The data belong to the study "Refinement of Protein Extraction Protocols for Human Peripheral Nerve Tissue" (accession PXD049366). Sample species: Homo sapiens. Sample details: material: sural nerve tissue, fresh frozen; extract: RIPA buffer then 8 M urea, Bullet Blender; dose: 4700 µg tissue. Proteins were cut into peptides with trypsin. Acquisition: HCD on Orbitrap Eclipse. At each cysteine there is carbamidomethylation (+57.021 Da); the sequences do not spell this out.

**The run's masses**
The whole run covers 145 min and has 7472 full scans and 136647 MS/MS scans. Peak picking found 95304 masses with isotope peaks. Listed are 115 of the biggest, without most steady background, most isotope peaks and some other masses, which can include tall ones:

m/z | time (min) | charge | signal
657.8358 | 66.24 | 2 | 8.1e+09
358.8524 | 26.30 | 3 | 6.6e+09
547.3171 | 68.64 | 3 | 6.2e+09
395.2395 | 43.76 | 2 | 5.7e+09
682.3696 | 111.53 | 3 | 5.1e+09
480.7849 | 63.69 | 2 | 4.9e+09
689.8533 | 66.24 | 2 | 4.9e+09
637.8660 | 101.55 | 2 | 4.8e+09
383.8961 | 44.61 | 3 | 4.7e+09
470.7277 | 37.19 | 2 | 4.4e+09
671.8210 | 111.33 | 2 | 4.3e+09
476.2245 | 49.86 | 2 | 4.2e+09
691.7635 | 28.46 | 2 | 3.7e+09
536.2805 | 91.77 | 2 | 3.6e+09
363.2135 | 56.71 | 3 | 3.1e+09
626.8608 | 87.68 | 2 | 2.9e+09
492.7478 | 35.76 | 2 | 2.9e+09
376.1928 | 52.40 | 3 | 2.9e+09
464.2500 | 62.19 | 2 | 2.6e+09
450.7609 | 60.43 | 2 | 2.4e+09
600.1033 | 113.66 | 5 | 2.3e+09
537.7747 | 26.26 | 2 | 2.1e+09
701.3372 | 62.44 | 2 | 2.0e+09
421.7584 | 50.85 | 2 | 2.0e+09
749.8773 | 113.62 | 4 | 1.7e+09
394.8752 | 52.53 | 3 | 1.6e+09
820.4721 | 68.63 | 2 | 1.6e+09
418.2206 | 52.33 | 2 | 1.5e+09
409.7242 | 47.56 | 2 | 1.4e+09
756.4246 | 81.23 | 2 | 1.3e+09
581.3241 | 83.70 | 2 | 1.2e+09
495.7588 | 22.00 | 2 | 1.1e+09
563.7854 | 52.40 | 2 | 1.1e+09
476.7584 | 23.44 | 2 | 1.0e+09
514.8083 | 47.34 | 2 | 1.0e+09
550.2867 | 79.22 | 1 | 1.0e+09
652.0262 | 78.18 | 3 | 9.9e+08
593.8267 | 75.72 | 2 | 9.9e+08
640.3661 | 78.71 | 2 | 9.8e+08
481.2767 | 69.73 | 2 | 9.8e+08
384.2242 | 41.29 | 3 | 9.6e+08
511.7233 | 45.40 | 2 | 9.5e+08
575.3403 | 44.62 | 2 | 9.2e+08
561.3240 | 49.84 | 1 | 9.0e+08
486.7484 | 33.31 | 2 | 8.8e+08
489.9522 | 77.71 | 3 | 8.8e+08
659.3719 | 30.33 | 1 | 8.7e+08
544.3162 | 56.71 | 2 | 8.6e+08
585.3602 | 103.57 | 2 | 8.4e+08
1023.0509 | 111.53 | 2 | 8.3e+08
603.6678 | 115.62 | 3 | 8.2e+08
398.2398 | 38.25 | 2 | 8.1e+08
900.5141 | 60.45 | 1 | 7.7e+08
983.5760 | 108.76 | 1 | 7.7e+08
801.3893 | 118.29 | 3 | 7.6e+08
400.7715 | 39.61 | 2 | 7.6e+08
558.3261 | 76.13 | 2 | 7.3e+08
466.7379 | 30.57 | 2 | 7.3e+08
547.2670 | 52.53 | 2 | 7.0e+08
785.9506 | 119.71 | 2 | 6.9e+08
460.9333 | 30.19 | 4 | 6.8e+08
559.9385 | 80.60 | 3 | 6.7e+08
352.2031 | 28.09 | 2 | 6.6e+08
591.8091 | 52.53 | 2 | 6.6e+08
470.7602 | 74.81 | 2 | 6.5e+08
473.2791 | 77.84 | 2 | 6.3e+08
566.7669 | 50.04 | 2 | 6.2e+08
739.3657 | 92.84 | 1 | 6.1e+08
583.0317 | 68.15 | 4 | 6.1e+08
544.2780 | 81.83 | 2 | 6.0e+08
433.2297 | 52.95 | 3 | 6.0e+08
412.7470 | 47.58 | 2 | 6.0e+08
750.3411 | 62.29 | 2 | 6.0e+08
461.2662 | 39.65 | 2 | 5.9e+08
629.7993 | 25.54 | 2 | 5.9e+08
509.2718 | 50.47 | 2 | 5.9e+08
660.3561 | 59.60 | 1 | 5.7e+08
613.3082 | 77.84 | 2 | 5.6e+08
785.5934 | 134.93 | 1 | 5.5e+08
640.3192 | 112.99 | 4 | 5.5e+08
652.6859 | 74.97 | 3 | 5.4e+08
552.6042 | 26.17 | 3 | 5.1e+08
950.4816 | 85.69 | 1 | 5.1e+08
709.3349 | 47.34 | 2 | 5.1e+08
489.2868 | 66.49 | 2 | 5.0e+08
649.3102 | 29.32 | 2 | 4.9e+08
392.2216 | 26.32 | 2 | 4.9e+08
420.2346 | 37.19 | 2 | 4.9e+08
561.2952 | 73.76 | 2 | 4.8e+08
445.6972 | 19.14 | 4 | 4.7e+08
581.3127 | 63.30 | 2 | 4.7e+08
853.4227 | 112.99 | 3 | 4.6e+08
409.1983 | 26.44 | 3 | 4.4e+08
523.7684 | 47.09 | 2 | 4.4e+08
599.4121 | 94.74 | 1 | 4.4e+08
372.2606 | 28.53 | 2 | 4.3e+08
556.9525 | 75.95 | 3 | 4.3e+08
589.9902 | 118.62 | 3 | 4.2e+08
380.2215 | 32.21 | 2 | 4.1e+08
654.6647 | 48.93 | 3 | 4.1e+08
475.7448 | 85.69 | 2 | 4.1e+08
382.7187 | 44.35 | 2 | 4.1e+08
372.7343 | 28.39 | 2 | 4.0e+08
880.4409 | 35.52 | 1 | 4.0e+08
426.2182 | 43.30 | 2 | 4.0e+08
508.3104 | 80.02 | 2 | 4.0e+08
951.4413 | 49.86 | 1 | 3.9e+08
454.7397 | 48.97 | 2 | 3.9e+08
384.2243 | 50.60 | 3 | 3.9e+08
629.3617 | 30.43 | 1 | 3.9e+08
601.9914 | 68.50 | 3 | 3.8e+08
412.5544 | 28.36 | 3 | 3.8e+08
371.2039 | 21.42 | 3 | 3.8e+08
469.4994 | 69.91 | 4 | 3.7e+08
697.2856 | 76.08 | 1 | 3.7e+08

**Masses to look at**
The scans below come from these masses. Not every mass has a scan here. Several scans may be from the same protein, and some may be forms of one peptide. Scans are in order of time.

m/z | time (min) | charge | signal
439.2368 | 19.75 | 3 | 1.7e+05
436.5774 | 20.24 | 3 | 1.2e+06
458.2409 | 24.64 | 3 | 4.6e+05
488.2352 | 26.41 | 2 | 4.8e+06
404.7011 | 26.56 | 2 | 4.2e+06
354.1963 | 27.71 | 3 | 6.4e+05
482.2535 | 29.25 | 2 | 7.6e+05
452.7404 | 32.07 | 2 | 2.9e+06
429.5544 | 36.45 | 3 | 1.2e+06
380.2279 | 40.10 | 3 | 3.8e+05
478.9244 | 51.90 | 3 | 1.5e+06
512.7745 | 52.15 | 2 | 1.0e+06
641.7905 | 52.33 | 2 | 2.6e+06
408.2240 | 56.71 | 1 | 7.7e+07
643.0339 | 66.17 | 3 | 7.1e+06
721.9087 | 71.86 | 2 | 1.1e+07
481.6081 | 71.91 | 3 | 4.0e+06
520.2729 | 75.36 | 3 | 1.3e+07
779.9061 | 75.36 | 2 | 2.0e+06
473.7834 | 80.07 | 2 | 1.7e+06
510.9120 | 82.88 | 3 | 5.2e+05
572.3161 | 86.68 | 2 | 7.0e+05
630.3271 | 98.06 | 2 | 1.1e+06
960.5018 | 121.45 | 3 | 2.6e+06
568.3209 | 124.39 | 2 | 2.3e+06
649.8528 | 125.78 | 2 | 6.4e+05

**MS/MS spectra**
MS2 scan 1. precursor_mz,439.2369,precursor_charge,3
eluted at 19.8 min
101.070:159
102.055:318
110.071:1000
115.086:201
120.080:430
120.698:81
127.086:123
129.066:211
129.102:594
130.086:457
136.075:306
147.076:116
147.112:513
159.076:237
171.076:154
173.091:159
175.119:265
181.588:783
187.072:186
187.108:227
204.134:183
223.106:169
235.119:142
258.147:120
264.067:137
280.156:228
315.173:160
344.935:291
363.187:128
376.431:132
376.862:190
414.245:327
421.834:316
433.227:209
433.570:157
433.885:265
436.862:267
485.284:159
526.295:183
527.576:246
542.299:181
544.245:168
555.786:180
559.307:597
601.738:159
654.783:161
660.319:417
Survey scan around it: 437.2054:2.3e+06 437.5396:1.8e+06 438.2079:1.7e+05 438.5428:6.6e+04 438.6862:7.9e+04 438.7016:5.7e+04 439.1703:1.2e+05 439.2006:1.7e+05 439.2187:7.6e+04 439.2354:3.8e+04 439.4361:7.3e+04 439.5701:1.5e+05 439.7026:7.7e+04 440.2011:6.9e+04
Explained peaks: immonium Q = 101.07; immonium E = 102.06; y1-H2O = 129.10; y1-NH3 = 130.09; y1 = 147.11; y3-H2O^2 = 173.09; y2-H2O = 258.15; y5^2 = 280.16; b3 = 315.17; y3 = 363.19; b4 = 414.25; parent-H2O^3 = 433.23; parent-NH3^3 = 433.57; b5 = 485.28; b6 = 542.30; y5 = 559.31
Putative peptide: RTGVAGSQPVSEK, secure, 99%

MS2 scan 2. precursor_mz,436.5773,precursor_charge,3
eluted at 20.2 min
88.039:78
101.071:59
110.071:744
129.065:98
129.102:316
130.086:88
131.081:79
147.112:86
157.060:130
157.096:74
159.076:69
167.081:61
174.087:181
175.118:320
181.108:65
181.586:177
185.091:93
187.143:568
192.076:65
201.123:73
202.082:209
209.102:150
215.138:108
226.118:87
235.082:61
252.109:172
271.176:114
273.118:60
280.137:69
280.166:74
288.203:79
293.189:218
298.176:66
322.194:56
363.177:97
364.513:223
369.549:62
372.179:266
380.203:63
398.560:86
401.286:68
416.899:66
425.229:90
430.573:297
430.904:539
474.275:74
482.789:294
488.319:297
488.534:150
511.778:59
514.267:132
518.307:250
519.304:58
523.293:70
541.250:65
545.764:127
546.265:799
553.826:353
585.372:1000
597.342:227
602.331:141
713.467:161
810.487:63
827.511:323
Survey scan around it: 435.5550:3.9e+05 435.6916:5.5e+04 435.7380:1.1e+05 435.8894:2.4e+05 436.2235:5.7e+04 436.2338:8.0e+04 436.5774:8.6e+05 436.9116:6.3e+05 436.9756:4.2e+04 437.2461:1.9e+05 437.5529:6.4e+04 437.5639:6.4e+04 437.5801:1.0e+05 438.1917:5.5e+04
Explained peaks: immonium H = 110.07; internal-SA-CO = 131.08; internal-PS-CO = 157.10; internal-SA = 159.08; internal-PS-H2O = 167.08; a2 = 174.09; y1 = 175.12; internal-AH-CO = 181.11; internal-PS = 185.09; internal-SL = 201.12; b2 = 202.08; internal-AH = 209.10; internal-HN = 252.11; y2-NH3 = 271.18; b3 = 273.12; internal-PSL-H2O = 280.17; y2 = 288.20; y5^2 = 293.19; internal-PSL = 298.18; y10^3 = 369.55; internal-HNK = 380.20; y11^3 = 398.56; y3 = 401.29; parent-H2O^3 = 430.57; parent-NH3^3 = 430.90; y8-NH3^2 = 474.28; y8^2 = 482.79; y4 = 488.32; y9^2 = 518.31; y10^2 = 553.83; y5 = 585.37; y11^2 = 597.34; y6 = 713.47; y7-NH3 = 810.49; y7 = 827.51
Putative peptide: NSAAHNKPSLIR, secure, 99%

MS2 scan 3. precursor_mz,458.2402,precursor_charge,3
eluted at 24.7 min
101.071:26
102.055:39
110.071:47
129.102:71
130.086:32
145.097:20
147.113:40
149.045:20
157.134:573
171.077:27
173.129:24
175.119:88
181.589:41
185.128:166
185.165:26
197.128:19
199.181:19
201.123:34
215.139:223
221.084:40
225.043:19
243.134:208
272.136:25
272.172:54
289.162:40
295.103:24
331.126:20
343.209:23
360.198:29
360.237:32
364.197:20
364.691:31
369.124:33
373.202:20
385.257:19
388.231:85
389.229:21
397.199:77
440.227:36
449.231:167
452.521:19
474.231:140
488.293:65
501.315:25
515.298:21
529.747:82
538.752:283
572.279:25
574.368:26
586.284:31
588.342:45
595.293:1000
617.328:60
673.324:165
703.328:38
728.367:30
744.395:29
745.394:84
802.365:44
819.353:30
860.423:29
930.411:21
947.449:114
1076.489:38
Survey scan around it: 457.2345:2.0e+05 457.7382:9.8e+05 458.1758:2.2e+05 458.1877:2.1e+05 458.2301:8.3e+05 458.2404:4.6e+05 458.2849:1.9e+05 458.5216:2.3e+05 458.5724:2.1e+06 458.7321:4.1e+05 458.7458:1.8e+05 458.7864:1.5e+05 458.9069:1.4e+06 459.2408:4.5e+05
Explained peaks: immonium Q = 101.07; immonium E = 102.06; a2 = 157.13; y1 = 175.12; b2 = 185.13; y8^2 = 474.23; y10-NH3^2 = 586.28; y7 = 860.42; y8-NH3 = 930.41; y8 = 947.45
Putative peptide: ALQISEEIQGER, probable, 90%

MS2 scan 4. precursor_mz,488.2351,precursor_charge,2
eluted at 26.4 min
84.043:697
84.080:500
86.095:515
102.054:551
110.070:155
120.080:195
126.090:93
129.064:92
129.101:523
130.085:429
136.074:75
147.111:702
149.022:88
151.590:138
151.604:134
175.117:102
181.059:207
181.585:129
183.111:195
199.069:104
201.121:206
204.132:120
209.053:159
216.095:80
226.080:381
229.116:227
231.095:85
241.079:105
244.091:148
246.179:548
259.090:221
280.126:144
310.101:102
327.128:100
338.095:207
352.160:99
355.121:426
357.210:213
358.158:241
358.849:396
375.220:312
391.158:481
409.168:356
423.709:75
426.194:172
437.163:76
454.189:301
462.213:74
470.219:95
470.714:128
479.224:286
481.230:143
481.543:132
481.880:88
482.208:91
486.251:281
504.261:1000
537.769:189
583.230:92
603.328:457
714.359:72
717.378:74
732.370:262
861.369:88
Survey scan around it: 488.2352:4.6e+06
Explained peaks: immonium E-H2O = 84.04; immonium K-NH3 = 84.08; a1 = 102.05; y1-H2O = 129.10; y1-NH3 = 130.09; y1 = 147.11; internal-EV-CO = 201.12; a2 = 216.10; b2-H2O = 226.08; internal-EV = 229.12; internal-EE-CO = 231.10; internal-EE-H2O = 241.08; b2 = 244.09; y2 = 246.18; internal-EE = 259.09; b3-H2O = 355.12; y3-H2O = 357.21; internal-EVE = 358.16; y3 = 375.22; y7^2 = 423.71; b4-H2O = 454.19; parent-H2O^2 = 479.22; y4-H2O = 486.25; y4 = 504.26; b5-H2O = 583.23; y5 = 603.33; y6-H2O = 714.36; y6 = 732.37
Putative peptide: ENEVEEVK, secure, 99%

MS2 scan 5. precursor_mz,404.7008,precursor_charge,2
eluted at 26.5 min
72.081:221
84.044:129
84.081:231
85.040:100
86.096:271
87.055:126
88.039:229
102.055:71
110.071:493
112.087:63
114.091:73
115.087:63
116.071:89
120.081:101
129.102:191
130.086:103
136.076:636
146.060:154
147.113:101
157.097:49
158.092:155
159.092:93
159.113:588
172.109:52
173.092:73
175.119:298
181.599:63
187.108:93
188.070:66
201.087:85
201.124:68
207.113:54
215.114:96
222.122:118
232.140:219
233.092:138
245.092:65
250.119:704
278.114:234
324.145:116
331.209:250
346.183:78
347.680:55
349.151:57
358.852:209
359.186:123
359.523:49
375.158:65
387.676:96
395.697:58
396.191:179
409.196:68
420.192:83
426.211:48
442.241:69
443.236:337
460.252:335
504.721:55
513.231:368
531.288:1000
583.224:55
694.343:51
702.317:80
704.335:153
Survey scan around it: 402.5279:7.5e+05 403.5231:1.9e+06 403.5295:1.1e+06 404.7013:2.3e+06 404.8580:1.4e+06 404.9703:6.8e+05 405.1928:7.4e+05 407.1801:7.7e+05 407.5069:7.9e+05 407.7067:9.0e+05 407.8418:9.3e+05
Explained peaks: immonium V = 72.08; immonium E-H2O = 84.04; a1 = 87.06; immonium E = 102.06; immonium R-NH3 = 112.09; internal-VG-CO = 129.10; immonium Y = 136.08; internal-VG = 157.10; y1-NH3 = 158.09; internal-AE-CO = 173.09; y1 = 175.12; internal-AE = 201.09; y2-NH3 = 215.11; y2 = 232.14; a2 = 250.12; b2 = 278.11; y3 = 331.21; y6^2 = 347.68; b3 = 349.15; parent-H2O^2 = 395.70; parent-NH3^2 = 396.19; y4-H2O = 442.24; y4 = 460.25; y5 = 531.29
Putative peptide: NYAEVGR, secure, 99%

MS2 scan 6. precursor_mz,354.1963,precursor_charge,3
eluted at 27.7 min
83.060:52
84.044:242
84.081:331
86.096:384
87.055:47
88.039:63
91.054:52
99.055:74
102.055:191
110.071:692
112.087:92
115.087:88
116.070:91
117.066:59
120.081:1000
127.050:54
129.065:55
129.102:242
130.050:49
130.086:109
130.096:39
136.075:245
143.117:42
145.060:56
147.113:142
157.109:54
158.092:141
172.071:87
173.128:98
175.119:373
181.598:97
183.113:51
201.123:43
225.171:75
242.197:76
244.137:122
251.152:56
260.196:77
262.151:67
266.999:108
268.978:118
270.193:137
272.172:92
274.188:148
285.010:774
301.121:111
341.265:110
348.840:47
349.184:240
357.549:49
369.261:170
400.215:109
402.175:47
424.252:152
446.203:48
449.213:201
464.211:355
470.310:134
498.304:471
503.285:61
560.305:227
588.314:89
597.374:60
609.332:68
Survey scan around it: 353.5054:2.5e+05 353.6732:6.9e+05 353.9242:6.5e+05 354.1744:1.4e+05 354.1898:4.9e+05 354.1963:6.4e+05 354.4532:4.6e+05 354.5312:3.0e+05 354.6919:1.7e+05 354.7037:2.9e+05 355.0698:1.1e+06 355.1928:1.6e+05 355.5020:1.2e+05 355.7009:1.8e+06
Explained peaks: immonium E-H2O = 84.04; immonium L/I = 86.10; immonium D = 88.04; immonium E = 102.06; immonium R-NH3 = 112.09; y1-H2O = 157.11; y1-NH3 = 158.09; y1 = 175.12; a2 = 242.20; y2 = 262.15; b2 = 270.19; a3 = 341.27; y3 = 349.18; b3 = 369.26; y4-H2O = 446.20; y4 = 464.21; a4 = 470.31; b4 = 498.30; b5 = 597.37
Putative peptide: RLVEVDSSR, secure, 99%

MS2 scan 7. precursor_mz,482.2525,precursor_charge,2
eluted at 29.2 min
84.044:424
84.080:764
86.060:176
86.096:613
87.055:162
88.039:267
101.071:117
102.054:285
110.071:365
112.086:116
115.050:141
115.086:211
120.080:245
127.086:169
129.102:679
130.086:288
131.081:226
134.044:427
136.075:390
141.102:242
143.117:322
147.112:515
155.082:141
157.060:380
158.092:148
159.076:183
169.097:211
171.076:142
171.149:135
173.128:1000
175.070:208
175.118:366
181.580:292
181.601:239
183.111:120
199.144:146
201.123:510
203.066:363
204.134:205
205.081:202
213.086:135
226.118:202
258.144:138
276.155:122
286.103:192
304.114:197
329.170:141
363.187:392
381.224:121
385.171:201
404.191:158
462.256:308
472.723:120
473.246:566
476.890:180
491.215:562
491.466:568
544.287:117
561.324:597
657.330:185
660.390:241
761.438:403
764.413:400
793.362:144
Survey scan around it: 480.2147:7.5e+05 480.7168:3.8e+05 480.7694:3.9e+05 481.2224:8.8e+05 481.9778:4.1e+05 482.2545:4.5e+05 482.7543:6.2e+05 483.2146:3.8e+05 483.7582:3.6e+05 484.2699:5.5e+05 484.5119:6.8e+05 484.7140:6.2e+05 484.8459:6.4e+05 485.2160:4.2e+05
Explained peaks: immonium E-H2O = 84.04; immonium K-NH3 = 84.08; immonium D = 88.04; immonium E = 102.05; y1-H2O = 129.10; y1-NH3 = 130.09; y1 = 147.11; a2 = 175.07; b2 = 203.07; y2-H2O = 258.14; y2 = 276.16; b3-H2O = 286.10; b3 = 304.11; y3 = 363.19; y7^2 = 381.22; b4-H2O = 385.17; y4 = 462.26; parent-H2O^2 = 473.25; y5 = 561.32; y6 = 660.39; y7 = 761.44
Putative peptide: SDTVVVSEK, secure, 99%

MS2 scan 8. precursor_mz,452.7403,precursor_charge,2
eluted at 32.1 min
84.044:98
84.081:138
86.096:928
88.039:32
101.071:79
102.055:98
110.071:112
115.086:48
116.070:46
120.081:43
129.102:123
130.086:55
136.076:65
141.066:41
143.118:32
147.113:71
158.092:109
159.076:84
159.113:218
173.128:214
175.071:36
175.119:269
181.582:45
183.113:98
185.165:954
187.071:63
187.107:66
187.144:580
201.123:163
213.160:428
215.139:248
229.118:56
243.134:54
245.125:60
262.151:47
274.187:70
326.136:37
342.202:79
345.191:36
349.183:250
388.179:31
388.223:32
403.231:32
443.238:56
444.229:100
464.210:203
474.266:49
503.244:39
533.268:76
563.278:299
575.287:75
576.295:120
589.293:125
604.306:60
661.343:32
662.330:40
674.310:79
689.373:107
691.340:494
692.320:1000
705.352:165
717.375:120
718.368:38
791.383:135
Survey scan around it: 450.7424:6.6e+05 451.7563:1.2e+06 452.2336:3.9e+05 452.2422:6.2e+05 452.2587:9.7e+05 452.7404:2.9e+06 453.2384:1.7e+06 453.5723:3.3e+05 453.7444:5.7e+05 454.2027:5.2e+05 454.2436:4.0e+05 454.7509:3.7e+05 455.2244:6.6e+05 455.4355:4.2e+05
Against scan 6, this peptide measures about 156.10 Da lighter. The peaks in common include that scan's y1, y2, y3 and y4. Shifted by that mass: scan 6's b3 to 213.16 (b2 here), b4 to 342.20 (b3 here).
Explained peaks: immonium E-H2O = 84.04; immonium L/I = 86.10; immonium D = 88.04; immonium E = 102.06; y1-NH3 = 158.09; internal-SS = 175.07; y1 = 175.12; a2 = 185.17; internal-VE-CO = 201.12; b2 = 213.16; internal-VE = 229.12; y2-NH3 = 245.13; y2 = 262.15; b3 = 342.20; y3 = 349.18; parent-NH3^2 = 444.23; y4 = 464.21; y5 = 563.28; y6-H2O = 674.31; y6 = 692.32; y7 = 791.38
Putative peptide: LVEVDSSR, secure, 99%

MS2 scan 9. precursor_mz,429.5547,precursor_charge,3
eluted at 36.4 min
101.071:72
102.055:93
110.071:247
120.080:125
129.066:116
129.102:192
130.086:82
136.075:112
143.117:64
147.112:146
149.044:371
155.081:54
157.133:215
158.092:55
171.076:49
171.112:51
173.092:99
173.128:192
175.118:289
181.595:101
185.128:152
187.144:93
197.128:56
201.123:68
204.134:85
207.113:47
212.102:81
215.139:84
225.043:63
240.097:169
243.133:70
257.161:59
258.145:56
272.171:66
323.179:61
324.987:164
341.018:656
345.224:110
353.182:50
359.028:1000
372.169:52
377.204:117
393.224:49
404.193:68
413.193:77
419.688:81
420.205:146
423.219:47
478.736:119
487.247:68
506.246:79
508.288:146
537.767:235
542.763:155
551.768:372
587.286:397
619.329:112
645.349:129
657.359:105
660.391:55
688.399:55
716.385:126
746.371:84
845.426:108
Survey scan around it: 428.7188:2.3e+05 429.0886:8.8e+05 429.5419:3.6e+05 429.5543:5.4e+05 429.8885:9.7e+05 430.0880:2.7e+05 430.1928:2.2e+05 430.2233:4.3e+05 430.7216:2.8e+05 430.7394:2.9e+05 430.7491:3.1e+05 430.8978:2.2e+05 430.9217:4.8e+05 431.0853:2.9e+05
Explained peaks: immonium Q = 101.07; immonium E = 102.06; immonium H = 110.07; immonium Y = 136.08; a2 = 157.13; y1-NH3 = 158.09; y1 = 175.12; b2 = 185.13; y2-NH3 = 257.16; y5^2 = 323.18; y3 = 345.22; internal-AHY = 372.17; y7^2 = 423.22; y8-NH3^2 = 478.74; y8^2 = 487.25; y4 = 508.29; y9-H2O^2 = 542.76; y9^2 = 551.77; y10^2 = 587.29; y5 = 645.35; y6 = 716.39; y7 = 845.43
Putative peptide: LAEQEAHYAVR, secure, 99%

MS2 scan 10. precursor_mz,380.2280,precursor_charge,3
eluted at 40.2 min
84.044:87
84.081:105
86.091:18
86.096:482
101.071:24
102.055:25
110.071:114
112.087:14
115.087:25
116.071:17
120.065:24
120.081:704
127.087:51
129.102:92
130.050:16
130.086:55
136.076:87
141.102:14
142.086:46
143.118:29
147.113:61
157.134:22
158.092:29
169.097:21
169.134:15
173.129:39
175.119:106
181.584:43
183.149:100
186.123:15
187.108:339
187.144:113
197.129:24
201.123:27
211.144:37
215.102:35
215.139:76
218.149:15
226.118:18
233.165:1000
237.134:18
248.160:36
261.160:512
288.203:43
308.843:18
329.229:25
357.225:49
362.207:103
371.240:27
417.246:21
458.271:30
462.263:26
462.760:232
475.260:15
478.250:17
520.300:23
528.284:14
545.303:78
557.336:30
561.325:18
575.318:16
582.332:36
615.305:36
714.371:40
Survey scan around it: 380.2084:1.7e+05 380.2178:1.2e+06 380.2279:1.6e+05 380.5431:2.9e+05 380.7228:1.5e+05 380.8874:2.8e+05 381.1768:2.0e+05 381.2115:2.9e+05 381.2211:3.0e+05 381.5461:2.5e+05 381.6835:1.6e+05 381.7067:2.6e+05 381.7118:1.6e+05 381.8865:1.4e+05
Explained peaks: immonium Q-NH3 = 84.04; immonium L/I = 86.10; immonium Q = 101.07; immonium R-NH3 = 112.09; y1-NH3 = 158.09; y1 = 175.12; y3^2 = 186.12; a3 = 329.23; b3 = 357.23; y3 = 371.24; y4 = 458.27; y5 = 557.34; b5 = 582.33
Putative peptide: RSIPQVSPVR, probable, 90%

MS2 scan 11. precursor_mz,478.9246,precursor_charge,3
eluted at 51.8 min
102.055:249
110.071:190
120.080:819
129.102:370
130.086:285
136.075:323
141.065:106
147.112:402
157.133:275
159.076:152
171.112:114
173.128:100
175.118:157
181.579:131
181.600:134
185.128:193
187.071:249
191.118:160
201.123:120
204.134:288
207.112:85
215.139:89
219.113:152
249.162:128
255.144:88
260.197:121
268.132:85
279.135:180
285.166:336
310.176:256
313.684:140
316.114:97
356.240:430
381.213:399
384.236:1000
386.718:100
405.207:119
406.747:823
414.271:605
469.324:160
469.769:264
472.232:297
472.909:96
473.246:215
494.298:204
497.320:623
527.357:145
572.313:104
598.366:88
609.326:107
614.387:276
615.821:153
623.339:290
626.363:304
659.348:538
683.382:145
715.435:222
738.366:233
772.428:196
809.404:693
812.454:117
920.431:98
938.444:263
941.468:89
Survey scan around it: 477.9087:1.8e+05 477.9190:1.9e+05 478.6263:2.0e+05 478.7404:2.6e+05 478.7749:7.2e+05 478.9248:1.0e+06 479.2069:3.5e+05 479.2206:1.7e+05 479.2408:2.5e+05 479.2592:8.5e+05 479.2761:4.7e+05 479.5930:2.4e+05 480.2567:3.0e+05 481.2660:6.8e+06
Explained peaks: immonium E = 102.06; y1-H2O = 129.10; y1-NH3 = 130.09; immonium Y = 136.08; y1 = 147.11; internal-IA-CO = 157.13; internal-EG-CO = 159.08; internal-IA = 185.13; internal-EG = 187.07; b4^2 = 249.16; b2 = 285.17; y2 = 310.18; b5^2 = 313.68; internal-EGE = 316.11; a3 = 356.24; y3 = 381.21; b3 = 384.24; y7^2 = 405.21; a4 = 469.32; parent-NH3^3 = 473.25; y4 = 494.30; b4 = 497.32; a5 = 598.37; y5 = 623.34; b5 = 626.36; b6 = 683.38; y7 = 809.40; y8-H2O = 920.43; y8 = 938.44; b8 = 941.47
Putative peptide: RQVLEGEEIAYK, secure, 99%
Likely also present: SGPTSLPLGK (2+), giving y2 = 204.13; y4 = 414.27; y5 = 527.36; y6 = 614.39; y7 = 715.44

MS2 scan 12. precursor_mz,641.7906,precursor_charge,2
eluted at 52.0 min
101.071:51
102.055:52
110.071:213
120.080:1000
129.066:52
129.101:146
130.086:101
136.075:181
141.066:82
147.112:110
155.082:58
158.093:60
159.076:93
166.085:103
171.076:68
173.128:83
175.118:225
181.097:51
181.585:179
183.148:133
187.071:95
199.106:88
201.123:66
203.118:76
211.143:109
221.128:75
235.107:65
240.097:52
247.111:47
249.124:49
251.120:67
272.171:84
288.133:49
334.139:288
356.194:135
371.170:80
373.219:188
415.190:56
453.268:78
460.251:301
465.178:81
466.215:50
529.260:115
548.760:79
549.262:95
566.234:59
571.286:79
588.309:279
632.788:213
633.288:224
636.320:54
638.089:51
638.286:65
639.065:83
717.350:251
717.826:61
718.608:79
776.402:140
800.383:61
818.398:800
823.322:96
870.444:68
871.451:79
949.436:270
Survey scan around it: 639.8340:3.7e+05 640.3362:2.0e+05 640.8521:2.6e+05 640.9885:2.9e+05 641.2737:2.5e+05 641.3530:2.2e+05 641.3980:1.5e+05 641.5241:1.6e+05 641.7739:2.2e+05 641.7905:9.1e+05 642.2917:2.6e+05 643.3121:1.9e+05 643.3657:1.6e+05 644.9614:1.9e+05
Explained peaks: immonium Q = 101.07; immonium E = 102.06; immonium F = 120.08; y1-NH3 = 158.09; a2 = 159.08; y1 = 175.12; internal-PT-H2O = 181.10; b2 = 187.07; internal-PT = 199.11; b3 = 334.14; y3-NH3 = 356.19; y3 = 373.22; y4 = 460.25; b4 = 465.18; y8-H2O^2 = 466.22; y9^2 = 548.76; y9^2 M+1 = 549.26; y5-NH3 = 571.29; y5 = 588.31; parent-H2O^2 = 632.79; parent-H2O^2 M+1 = 633.29; y6 = 717.35; y7-H2O = 800.38; y7 = 818.40; b7 = 823.32; y8 = 949.44
Putative peptide: ADFMTEQSPTR, secure, 99%

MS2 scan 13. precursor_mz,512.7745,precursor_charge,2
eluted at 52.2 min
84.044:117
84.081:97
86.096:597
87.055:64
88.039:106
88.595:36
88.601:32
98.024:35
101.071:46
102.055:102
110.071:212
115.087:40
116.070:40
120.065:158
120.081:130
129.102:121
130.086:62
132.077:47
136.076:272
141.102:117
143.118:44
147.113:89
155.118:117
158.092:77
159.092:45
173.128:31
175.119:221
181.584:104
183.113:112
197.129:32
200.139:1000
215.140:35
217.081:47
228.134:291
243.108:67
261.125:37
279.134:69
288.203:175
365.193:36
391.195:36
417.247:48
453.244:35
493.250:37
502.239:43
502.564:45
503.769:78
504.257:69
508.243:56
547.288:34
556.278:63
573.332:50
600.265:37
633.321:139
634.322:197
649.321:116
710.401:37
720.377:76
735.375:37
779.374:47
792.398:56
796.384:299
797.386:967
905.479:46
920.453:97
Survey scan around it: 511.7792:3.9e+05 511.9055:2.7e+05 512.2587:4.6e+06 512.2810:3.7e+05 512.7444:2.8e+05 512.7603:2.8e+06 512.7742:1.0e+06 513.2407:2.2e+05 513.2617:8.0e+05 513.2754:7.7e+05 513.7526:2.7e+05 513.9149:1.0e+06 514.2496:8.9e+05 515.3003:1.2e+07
Explained peaks: immonium E-H2O = 84.04; immonium L/I = 86.10; immonium N = 87.06; immonium Q = 101.07; y1-H2O = 102.06; immonium H = 110.07; y1 = 120.07; a2 = 200.14; y2-H2O = 215.14; b2 = 228.13; b3 = 365.19; b8^2 = 453.24; b4 = 493.25; parent-H2O^2 = 503.77; parent-NH3^2 = 504.26; b6 = 735.38; b7 = 792.40; b8 = 905.48
Putative peptide: LNHQLEGLT, favoured, 65%; else something unlisted, outside chance, 35%

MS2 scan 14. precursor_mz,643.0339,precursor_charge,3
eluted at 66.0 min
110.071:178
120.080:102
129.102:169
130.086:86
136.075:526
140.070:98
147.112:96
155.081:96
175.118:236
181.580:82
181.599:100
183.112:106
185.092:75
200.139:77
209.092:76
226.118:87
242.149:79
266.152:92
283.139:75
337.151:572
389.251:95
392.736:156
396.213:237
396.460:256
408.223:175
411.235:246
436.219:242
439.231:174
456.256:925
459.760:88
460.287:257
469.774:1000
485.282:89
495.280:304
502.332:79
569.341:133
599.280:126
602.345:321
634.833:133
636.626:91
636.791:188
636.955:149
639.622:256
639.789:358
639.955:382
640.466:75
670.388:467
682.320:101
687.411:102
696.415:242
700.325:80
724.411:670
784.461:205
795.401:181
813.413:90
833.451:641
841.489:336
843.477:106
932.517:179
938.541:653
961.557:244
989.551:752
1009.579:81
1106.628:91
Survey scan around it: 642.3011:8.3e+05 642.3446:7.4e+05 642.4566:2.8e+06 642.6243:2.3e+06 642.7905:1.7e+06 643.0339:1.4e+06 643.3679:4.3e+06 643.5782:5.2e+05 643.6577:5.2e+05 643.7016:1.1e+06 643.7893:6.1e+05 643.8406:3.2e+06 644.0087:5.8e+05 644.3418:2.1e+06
Explained peaks: internal-PG = 155.08; y1 = 175.12; internal-APG = 226.12; b2 = 242.15; internal-APP = 266.15; internal-PGQ = 283.14; y3 = 389.25; y7^2 = 392.74; b8^2 = 411.24; b9^2 = 459.76; y9^2 = 469.77; b4 = 485.28; b10^2 = 495.28; y4 = 502.33; y12^2 = 602.35; y6-NH3 = 670.39; y6 = 687.41; a7 = 696.42; b7 = 724.41; y7 = 784.46; y8 = 841.49; y17^2 = 843.48; y9 = 938.54; a10 = 961.56; b10 = 989.55; y10 = 1009.58; y11 = 1106.63
Putative peptide: LQSRPAAPPAPGPGQLTLR, secure, 99%
Likely also present: EPQVYTLPPSR (2+), giving y4 = 456.26; y5 = 569.34; y7 = 833.45; y8 = 932.52

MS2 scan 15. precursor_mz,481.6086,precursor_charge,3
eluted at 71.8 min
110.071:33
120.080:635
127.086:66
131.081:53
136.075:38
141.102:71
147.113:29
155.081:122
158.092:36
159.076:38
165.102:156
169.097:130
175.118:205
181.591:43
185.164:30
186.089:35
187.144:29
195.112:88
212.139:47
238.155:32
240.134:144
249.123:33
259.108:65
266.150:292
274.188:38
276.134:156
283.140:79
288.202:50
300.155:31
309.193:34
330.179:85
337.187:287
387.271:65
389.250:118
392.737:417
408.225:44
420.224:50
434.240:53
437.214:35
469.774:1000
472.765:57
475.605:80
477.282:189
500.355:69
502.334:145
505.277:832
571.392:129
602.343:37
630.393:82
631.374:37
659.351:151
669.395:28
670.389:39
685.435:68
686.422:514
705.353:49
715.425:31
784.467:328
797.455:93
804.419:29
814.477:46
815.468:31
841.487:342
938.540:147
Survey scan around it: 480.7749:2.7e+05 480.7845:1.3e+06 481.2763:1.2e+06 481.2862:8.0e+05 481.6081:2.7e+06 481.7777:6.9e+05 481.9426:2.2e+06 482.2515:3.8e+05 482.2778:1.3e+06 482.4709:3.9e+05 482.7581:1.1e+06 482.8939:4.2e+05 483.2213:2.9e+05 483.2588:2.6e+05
Compared with scan 14, the neutral mass is about 484.28 Da lighter. The peaks in common include that scan's y3, y4, y7, y7^2, y8, y9, y9^2 and y12^2. Moved by the same mass: that scan's b7 to 240.13 (b3 here), b10 to 505.28 (b6 here).
Explained peaks: internal-PG-CO = 127.09; a2 = 141.10; internal-PG = 155.08; y1-NH3 = 158.09; b2 = 169.10; y1 = 175.12; internal-GQ = 186.09; internal-PP = 195.11; a3 = 212.14; b3 = 240.13; internal-APP = 266.15; internal-PGQ = 283.14; y2 = 288.20; a4 = 309.19; b4 = 337.19; y3 = 389.25; y7^2 = 392.74; internal-PPAPG = 420.22; b5 = 434.24; internal-PGPGQ = 437.21; y9^2 = 469.77; parent-H2O^3 = 475.61; a6 = 477.28; y4 = 502.33; b6 = 505.28; y12^2 = 602.34; y5 = 630.39; b8 = 659.35; y6-NH3 = 670.39; y7 = 784.47; y8 = 841.49; y9 = 938.54
Putative peptide: PAAPPAPGPGQLTLR, secure, 99%

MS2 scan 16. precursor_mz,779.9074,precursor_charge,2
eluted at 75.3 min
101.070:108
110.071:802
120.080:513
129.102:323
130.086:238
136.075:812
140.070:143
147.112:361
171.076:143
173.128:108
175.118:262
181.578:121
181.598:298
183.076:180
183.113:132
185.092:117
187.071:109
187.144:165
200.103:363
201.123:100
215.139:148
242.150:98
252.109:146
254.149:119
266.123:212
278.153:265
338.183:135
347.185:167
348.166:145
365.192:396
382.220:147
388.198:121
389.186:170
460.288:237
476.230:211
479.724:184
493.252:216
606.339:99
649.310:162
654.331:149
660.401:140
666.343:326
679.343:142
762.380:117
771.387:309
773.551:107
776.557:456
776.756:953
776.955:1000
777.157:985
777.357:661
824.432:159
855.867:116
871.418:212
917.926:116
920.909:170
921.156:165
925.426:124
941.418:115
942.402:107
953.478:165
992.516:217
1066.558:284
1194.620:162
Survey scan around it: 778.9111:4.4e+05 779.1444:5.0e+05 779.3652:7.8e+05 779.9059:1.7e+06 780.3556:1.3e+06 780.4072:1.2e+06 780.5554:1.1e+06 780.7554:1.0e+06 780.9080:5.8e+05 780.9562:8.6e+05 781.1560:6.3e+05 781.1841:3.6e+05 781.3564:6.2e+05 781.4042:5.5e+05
Explained peaks: immonium Q = 101.07; immonium H = 110.07; immonium F = 120.08; y1-H2O = 129.10; y1-NH3 = 130.09; y1 = 147.11; y2 = 278.15; b3-H2O = 347.19; b3-NH3 = 348.17; b3 = 365.19; b7-NH3^2 = 388.20; y3-NH3 = 389.19; b4-NH3 = 476.23; b4 = 493.25; b5 = 606.34; y5 = 654.33; y11^2 = 666.34; parent-NH3^2 = 771.39; y7 = 824.43; y8 = 953.48; y9 = 1066.56; y10 = 1194.62
Putative peptide: LNHQLEGLTFQMK, secure, 99%

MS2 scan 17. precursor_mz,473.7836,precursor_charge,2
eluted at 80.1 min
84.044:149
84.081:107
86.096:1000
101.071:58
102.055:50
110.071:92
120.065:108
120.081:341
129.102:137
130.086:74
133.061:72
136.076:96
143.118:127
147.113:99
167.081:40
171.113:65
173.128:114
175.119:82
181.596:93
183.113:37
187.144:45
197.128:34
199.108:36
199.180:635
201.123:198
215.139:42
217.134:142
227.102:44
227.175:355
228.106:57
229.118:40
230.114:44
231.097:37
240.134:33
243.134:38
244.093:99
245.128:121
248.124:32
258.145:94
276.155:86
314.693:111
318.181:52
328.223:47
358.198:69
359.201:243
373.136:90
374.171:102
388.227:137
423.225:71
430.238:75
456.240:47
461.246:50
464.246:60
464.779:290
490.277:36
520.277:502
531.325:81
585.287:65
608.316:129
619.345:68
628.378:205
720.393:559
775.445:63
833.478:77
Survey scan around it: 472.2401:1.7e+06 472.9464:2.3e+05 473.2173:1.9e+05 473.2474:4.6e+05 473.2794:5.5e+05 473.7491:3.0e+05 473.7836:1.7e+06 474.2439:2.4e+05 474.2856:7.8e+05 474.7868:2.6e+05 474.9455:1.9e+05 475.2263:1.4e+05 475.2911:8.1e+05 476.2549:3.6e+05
Explained peaks: immonium E-H2O = 84.04; immonium K-NH3 = 84.08; immonium L/I = 86.10; immonium E = 102.06; immonium F = 120.08; y1-H2O = 129.10; y1-NH3 = 130.09; y1 = 147.11; internal-TV-CO = 173.13; internal-TV-H2O = 183.11; internal-LT-CO = 187.14; internal-VP = 197.13; a2 = 199.18; internal-TV = 201.12; internal-LT = 215.14; internal-PF-CO = 217.13; b2 = 227.18; internal-PF = 245.13; y2-H2O = 258.15; y2 = 276.16; b3 = 328.22; internal-PFE = 374.17; y3 = 423.23; parent-H2O^2 = 464.78; y4 = 520.28; y5 = 619.35; y6 = 720.39; y7 = 833.48
Putative peptide: LLTVPFEK, secure, 99%

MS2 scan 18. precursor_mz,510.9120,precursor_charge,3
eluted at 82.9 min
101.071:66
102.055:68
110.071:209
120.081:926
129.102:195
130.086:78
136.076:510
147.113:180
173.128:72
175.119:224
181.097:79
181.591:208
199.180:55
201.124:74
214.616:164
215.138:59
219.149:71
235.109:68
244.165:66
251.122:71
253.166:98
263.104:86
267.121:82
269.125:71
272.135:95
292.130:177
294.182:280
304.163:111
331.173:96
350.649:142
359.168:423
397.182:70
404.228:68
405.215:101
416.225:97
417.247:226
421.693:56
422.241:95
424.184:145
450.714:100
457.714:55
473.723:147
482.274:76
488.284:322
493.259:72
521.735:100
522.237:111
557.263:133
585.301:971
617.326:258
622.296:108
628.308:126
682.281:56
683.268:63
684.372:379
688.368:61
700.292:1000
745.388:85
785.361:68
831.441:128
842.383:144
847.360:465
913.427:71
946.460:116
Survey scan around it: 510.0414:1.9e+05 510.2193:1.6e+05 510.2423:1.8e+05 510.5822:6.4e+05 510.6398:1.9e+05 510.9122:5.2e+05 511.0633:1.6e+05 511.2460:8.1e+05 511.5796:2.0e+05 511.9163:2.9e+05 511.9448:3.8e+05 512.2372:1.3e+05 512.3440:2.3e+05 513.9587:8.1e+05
Explained peaks: immonium Q = 101.07; immonium E = 102.06; immonium F = 120.08; y1-H2O = 129.10; y1-NH3 = 130.09; immonium Y = 136.08; y1 = 147.11; internal-DF-CO = 235.11; internal-DF = 263.10; b2 = 272.14; internal-YQ = 292.13; y2 = 294.18; a3 = 331.17; b6^2 = 350.65; b3 = 359.17; y3-H2O = 404.23; y3-NH3 = 405.22; y6^2 = 416.23; y3 = 422.24; b7^2 = 424.18; b8^2 = 473.72; y4 = 585.30; b6-H2O = 682.28; b6-NH3 = 683.27; y5 = 684.37; b6 = 700.29; y6 = 831.44; b7 = 847.36; y7 = 946.46
Putative peptide: RDSPEDFVYQFK, secure, 99%

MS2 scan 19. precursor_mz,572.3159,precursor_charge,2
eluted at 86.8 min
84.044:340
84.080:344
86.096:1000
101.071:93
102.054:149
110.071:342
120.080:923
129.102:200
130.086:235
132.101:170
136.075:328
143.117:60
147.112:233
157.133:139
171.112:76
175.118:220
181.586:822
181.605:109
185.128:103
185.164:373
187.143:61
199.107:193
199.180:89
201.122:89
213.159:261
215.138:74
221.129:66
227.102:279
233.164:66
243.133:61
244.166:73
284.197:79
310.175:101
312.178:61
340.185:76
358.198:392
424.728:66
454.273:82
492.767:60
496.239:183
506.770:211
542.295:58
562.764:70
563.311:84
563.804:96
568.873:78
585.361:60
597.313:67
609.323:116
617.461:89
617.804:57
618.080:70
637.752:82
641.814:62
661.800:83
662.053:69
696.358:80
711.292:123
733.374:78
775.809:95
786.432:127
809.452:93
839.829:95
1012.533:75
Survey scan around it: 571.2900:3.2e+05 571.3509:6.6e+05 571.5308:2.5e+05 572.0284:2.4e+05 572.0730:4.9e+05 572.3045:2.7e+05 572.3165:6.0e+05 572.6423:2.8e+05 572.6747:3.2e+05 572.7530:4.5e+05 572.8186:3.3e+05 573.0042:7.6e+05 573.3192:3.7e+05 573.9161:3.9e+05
Explained peaks: immonium E-H2O = 84.04; immonium L/I = 86.10; immonium E = 102.05; y1 = 132.10; a2 = 185.16; b2 = 213.16; y2-H2O = 243.13; b3 = 284.20; y3-H2O = 340.19; y3 = 358.20; b5-H2O = 454.27; parent-H2O^2 = 563.31; parent-NH3^2 = 563.80; b6 = 585.36; b8 = 786.43; b10 = 1012.53
Putative peptide: IVASTLSNPEL, secure, 99%

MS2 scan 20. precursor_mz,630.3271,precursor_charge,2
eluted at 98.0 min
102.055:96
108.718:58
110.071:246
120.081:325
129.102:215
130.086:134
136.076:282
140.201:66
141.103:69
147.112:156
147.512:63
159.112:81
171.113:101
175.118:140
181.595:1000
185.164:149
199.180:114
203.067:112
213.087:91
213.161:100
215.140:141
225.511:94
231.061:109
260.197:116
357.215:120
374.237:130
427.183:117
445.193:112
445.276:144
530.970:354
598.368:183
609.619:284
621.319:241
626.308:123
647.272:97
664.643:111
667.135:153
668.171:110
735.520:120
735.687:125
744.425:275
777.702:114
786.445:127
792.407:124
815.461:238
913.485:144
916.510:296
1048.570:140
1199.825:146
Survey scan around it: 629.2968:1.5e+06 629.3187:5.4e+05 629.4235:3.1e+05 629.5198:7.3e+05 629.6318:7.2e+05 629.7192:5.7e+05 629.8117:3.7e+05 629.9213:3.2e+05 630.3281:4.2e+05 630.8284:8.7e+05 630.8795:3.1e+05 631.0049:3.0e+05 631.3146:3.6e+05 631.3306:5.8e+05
Explained peaks: y1-H2O = 129.10; y1-NH3 = 130.09; y1 = 147.11; a2 = 203.07; b2 = 231.06; y2 = 260.20; y3-NH3 = 357.22; y3 = 374.24; b4-H2O = 427.18; b4 = 445.19; y4 = 445.28; parent-H2O^2 = 621.32; y7 = 744.43; y8 = 815.46; y9 = 916.51
Putative peptide: DDLTADALANLK, secure, 99%

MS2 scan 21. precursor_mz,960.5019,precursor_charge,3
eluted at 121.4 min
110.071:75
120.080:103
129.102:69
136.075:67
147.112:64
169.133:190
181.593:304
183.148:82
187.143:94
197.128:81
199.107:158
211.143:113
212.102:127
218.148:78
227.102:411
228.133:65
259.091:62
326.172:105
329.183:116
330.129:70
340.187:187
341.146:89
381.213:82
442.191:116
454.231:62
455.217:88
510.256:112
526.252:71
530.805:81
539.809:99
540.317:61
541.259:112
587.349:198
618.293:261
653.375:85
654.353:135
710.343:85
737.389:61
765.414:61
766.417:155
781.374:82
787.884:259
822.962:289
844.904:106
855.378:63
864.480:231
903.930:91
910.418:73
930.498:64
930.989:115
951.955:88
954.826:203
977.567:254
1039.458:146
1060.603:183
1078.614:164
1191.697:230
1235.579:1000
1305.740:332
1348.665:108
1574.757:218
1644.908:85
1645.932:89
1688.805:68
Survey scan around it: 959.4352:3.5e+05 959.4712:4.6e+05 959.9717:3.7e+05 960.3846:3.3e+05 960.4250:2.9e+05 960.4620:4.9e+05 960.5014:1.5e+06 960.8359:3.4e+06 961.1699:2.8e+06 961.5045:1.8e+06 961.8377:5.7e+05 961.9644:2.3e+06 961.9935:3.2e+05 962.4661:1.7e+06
Explained peaks: no ion series assigned
Putative peptide: no reliable match

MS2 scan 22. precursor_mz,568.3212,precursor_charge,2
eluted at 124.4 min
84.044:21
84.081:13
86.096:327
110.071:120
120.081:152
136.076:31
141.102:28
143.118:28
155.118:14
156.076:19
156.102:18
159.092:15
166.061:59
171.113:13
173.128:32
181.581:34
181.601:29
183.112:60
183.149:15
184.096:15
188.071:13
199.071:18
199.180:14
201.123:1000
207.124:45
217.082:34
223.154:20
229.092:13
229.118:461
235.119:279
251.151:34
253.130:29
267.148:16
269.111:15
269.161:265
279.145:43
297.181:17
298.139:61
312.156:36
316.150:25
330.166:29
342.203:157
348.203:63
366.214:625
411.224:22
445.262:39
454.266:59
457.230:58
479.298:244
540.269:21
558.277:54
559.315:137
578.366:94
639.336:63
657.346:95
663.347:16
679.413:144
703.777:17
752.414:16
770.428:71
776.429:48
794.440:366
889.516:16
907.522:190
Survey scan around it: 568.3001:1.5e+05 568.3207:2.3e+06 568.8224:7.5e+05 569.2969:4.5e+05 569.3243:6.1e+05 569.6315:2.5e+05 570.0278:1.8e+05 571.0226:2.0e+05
Explained peaks: immonium L/I = 86.10; immonium H = 110.07; internal-DT-H2O = 199.07; a2 = 201.12; internal-PH-CO = 207.12; internal-DT = 217.08; b2 = 229.12; internal-PH = 235.12; y2-H2O = 251.15; y2 = 269.16; internal-DTV-H2O = 298.14; internal-LDT-H2O = 312.16; internal-DTV = 316.15; internal-LDT = 330.17; b3 = 342.20; y3-H2O = 348.20; y3 = 366.21; y8-H2O^2 = 445.26; y8^2 = 454.27; b4 = 457.23; y4 = 479.30; b5-H2O = 540.27; b5 = 558.28; parent-H2O^2 = 559.32; y5 = 578.37; b6-H2O = 639.34; b6 = 657.35; y6 = 679.41; b7-H2O = 752.41; b7 = 770.43; y7-H2O = 776.43; y7 = 794.44; y8-H2O = 889.52; y8 = 907.52
Putative peptide: DLLDTVLPHL, secure, 99%

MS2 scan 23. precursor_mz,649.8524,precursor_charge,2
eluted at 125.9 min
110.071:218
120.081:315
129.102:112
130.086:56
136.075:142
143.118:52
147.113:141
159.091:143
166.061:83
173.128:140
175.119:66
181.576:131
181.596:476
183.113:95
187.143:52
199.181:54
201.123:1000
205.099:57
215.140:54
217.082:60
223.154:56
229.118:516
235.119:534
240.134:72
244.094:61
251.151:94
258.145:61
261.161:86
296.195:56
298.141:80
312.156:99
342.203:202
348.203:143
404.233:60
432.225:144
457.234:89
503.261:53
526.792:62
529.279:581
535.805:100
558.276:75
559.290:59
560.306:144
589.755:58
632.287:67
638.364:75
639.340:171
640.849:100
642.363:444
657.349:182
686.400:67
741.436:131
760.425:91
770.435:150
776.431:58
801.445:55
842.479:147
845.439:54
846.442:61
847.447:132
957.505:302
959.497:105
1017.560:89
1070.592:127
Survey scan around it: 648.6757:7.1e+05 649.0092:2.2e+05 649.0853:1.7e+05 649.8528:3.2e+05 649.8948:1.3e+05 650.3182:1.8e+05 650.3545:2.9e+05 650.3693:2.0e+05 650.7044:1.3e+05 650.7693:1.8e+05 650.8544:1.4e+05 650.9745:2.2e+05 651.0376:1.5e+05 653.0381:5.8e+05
Compared with scan 22, this peptide measures about 163.06 Da heavier. Shared peaks include scan 22's b2, b3, b4, b5, b6 and b7. Moved by the same mass: that scan's y2 to 432.23 (y3 here), y3 to 529.28 (y4 here), y4 to 642.36 (y5 here), y5 to 741.44 (y6 here), y6 to 842.48 (y7 here).
Explained peaks: immonium H = 110.07; immonium Y = 136.08; a2 = 201.12; internal-DT = 217.08; b2 = 229.12; internal-PH = 235.12; internal-HL = 251.15; b3 = 342.20; internal-LPH = 348.20; y3 = 432.23; b4 = 457.23; y9-H2O^2 = 526.79; y4 = 529.28; y9^2 = 535.81; b5 = 558.28; b6-H2O = 639.34; parent-H2O^2 = 640.85; y5 = 642.36; b6 = 657.35; y6 = 741.44; b7 = 770.44; y7 = 842.48; y8 = 957.51; y9 = 1070.59
Putative peptide: DLLDTVLPHLY, secure, 99%

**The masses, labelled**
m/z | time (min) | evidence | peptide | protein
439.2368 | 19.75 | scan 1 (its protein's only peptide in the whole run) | RTGVAGSQPVSEK | USE1 (rests on one peptide)
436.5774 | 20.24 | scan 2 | NSAAHNKPSLIR | CAND1
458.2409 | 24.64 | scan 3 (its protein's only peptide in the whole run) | ALQISEEIQGER | TTC19 (rests on one peptide)
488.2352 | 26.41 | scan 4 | ENEVEEVK | SERBP1
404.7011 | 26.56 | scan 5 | NYAEVGR | HPR
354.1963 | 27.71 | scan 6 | RLVEVDSSR | LMNB2
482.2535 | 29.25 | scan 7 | SDTVVVSEK | UFL1
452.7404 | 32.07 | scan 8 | LVEVDSSR | LMNB2
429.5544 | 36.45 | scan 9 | LAEQEAHYAVR | GIMAP4
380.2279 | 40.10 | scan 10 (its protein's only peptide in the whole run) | RSIPQVSPVR | CPN1 (rests on one peptide)
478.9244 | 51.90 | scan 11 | RQVLEGEEIAYK | LMNB2
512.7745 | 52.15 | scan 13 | LNHQLEGLT (uncertain) | APOA4, if the peptide is right
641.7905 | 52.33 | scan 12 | ADFMTEQSPTR | GUSB
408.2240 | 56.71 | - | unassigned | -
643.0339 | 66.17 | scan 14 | LQSRPAAPPAPGPGQLTLR | VAT1
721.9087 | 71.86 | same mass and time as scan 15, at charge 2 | PAAPPAPGPGQLTLR | VAT1
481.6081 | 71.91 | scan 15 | PAAPPAPGPGQLTLR | VAT1
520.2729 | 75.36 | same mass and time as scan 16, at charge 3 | LNHQLEGLTFQMK | APOA4
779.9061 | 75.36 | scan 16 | LNHQLEGLTFQMK | APOA4
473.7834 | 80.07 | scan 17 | LLTVPFEK | PGLS
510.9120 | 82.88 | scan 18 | RDSPEDFVYQFK | HLA-DQB1
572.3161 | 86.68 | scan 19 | IVASTLSNPEL | GOT1
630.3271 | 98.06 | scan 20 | DDLTADALANLK | SARS1
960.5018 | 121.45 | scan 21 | unassigned | -
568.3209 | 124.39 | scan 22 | DLLDTVLPHL | CAND1
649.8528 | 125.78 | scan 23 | DLLDTVLPHLY | CAND1

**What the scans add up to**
- Scans 2, 22 and 23: 3 peptides of Cullin-associated NEDD8-dissociated protein 1 (CAND1, Q86VP6). These scans cover residues 1031-1053 of its 1230 residues.
- Scans 6, 8 and 11: 3 peptides of Lamin-B2 (LMNB2, Q03252). These scans cover residues 240-248 and 505-516 of its 620 residues.
- Scans 14 and 15: 2 peptides of Synaptic vesicle membrane protein VAT-1 homolog (VAT1, Q99536). These scans cover residues 64-82 of its 393 residues.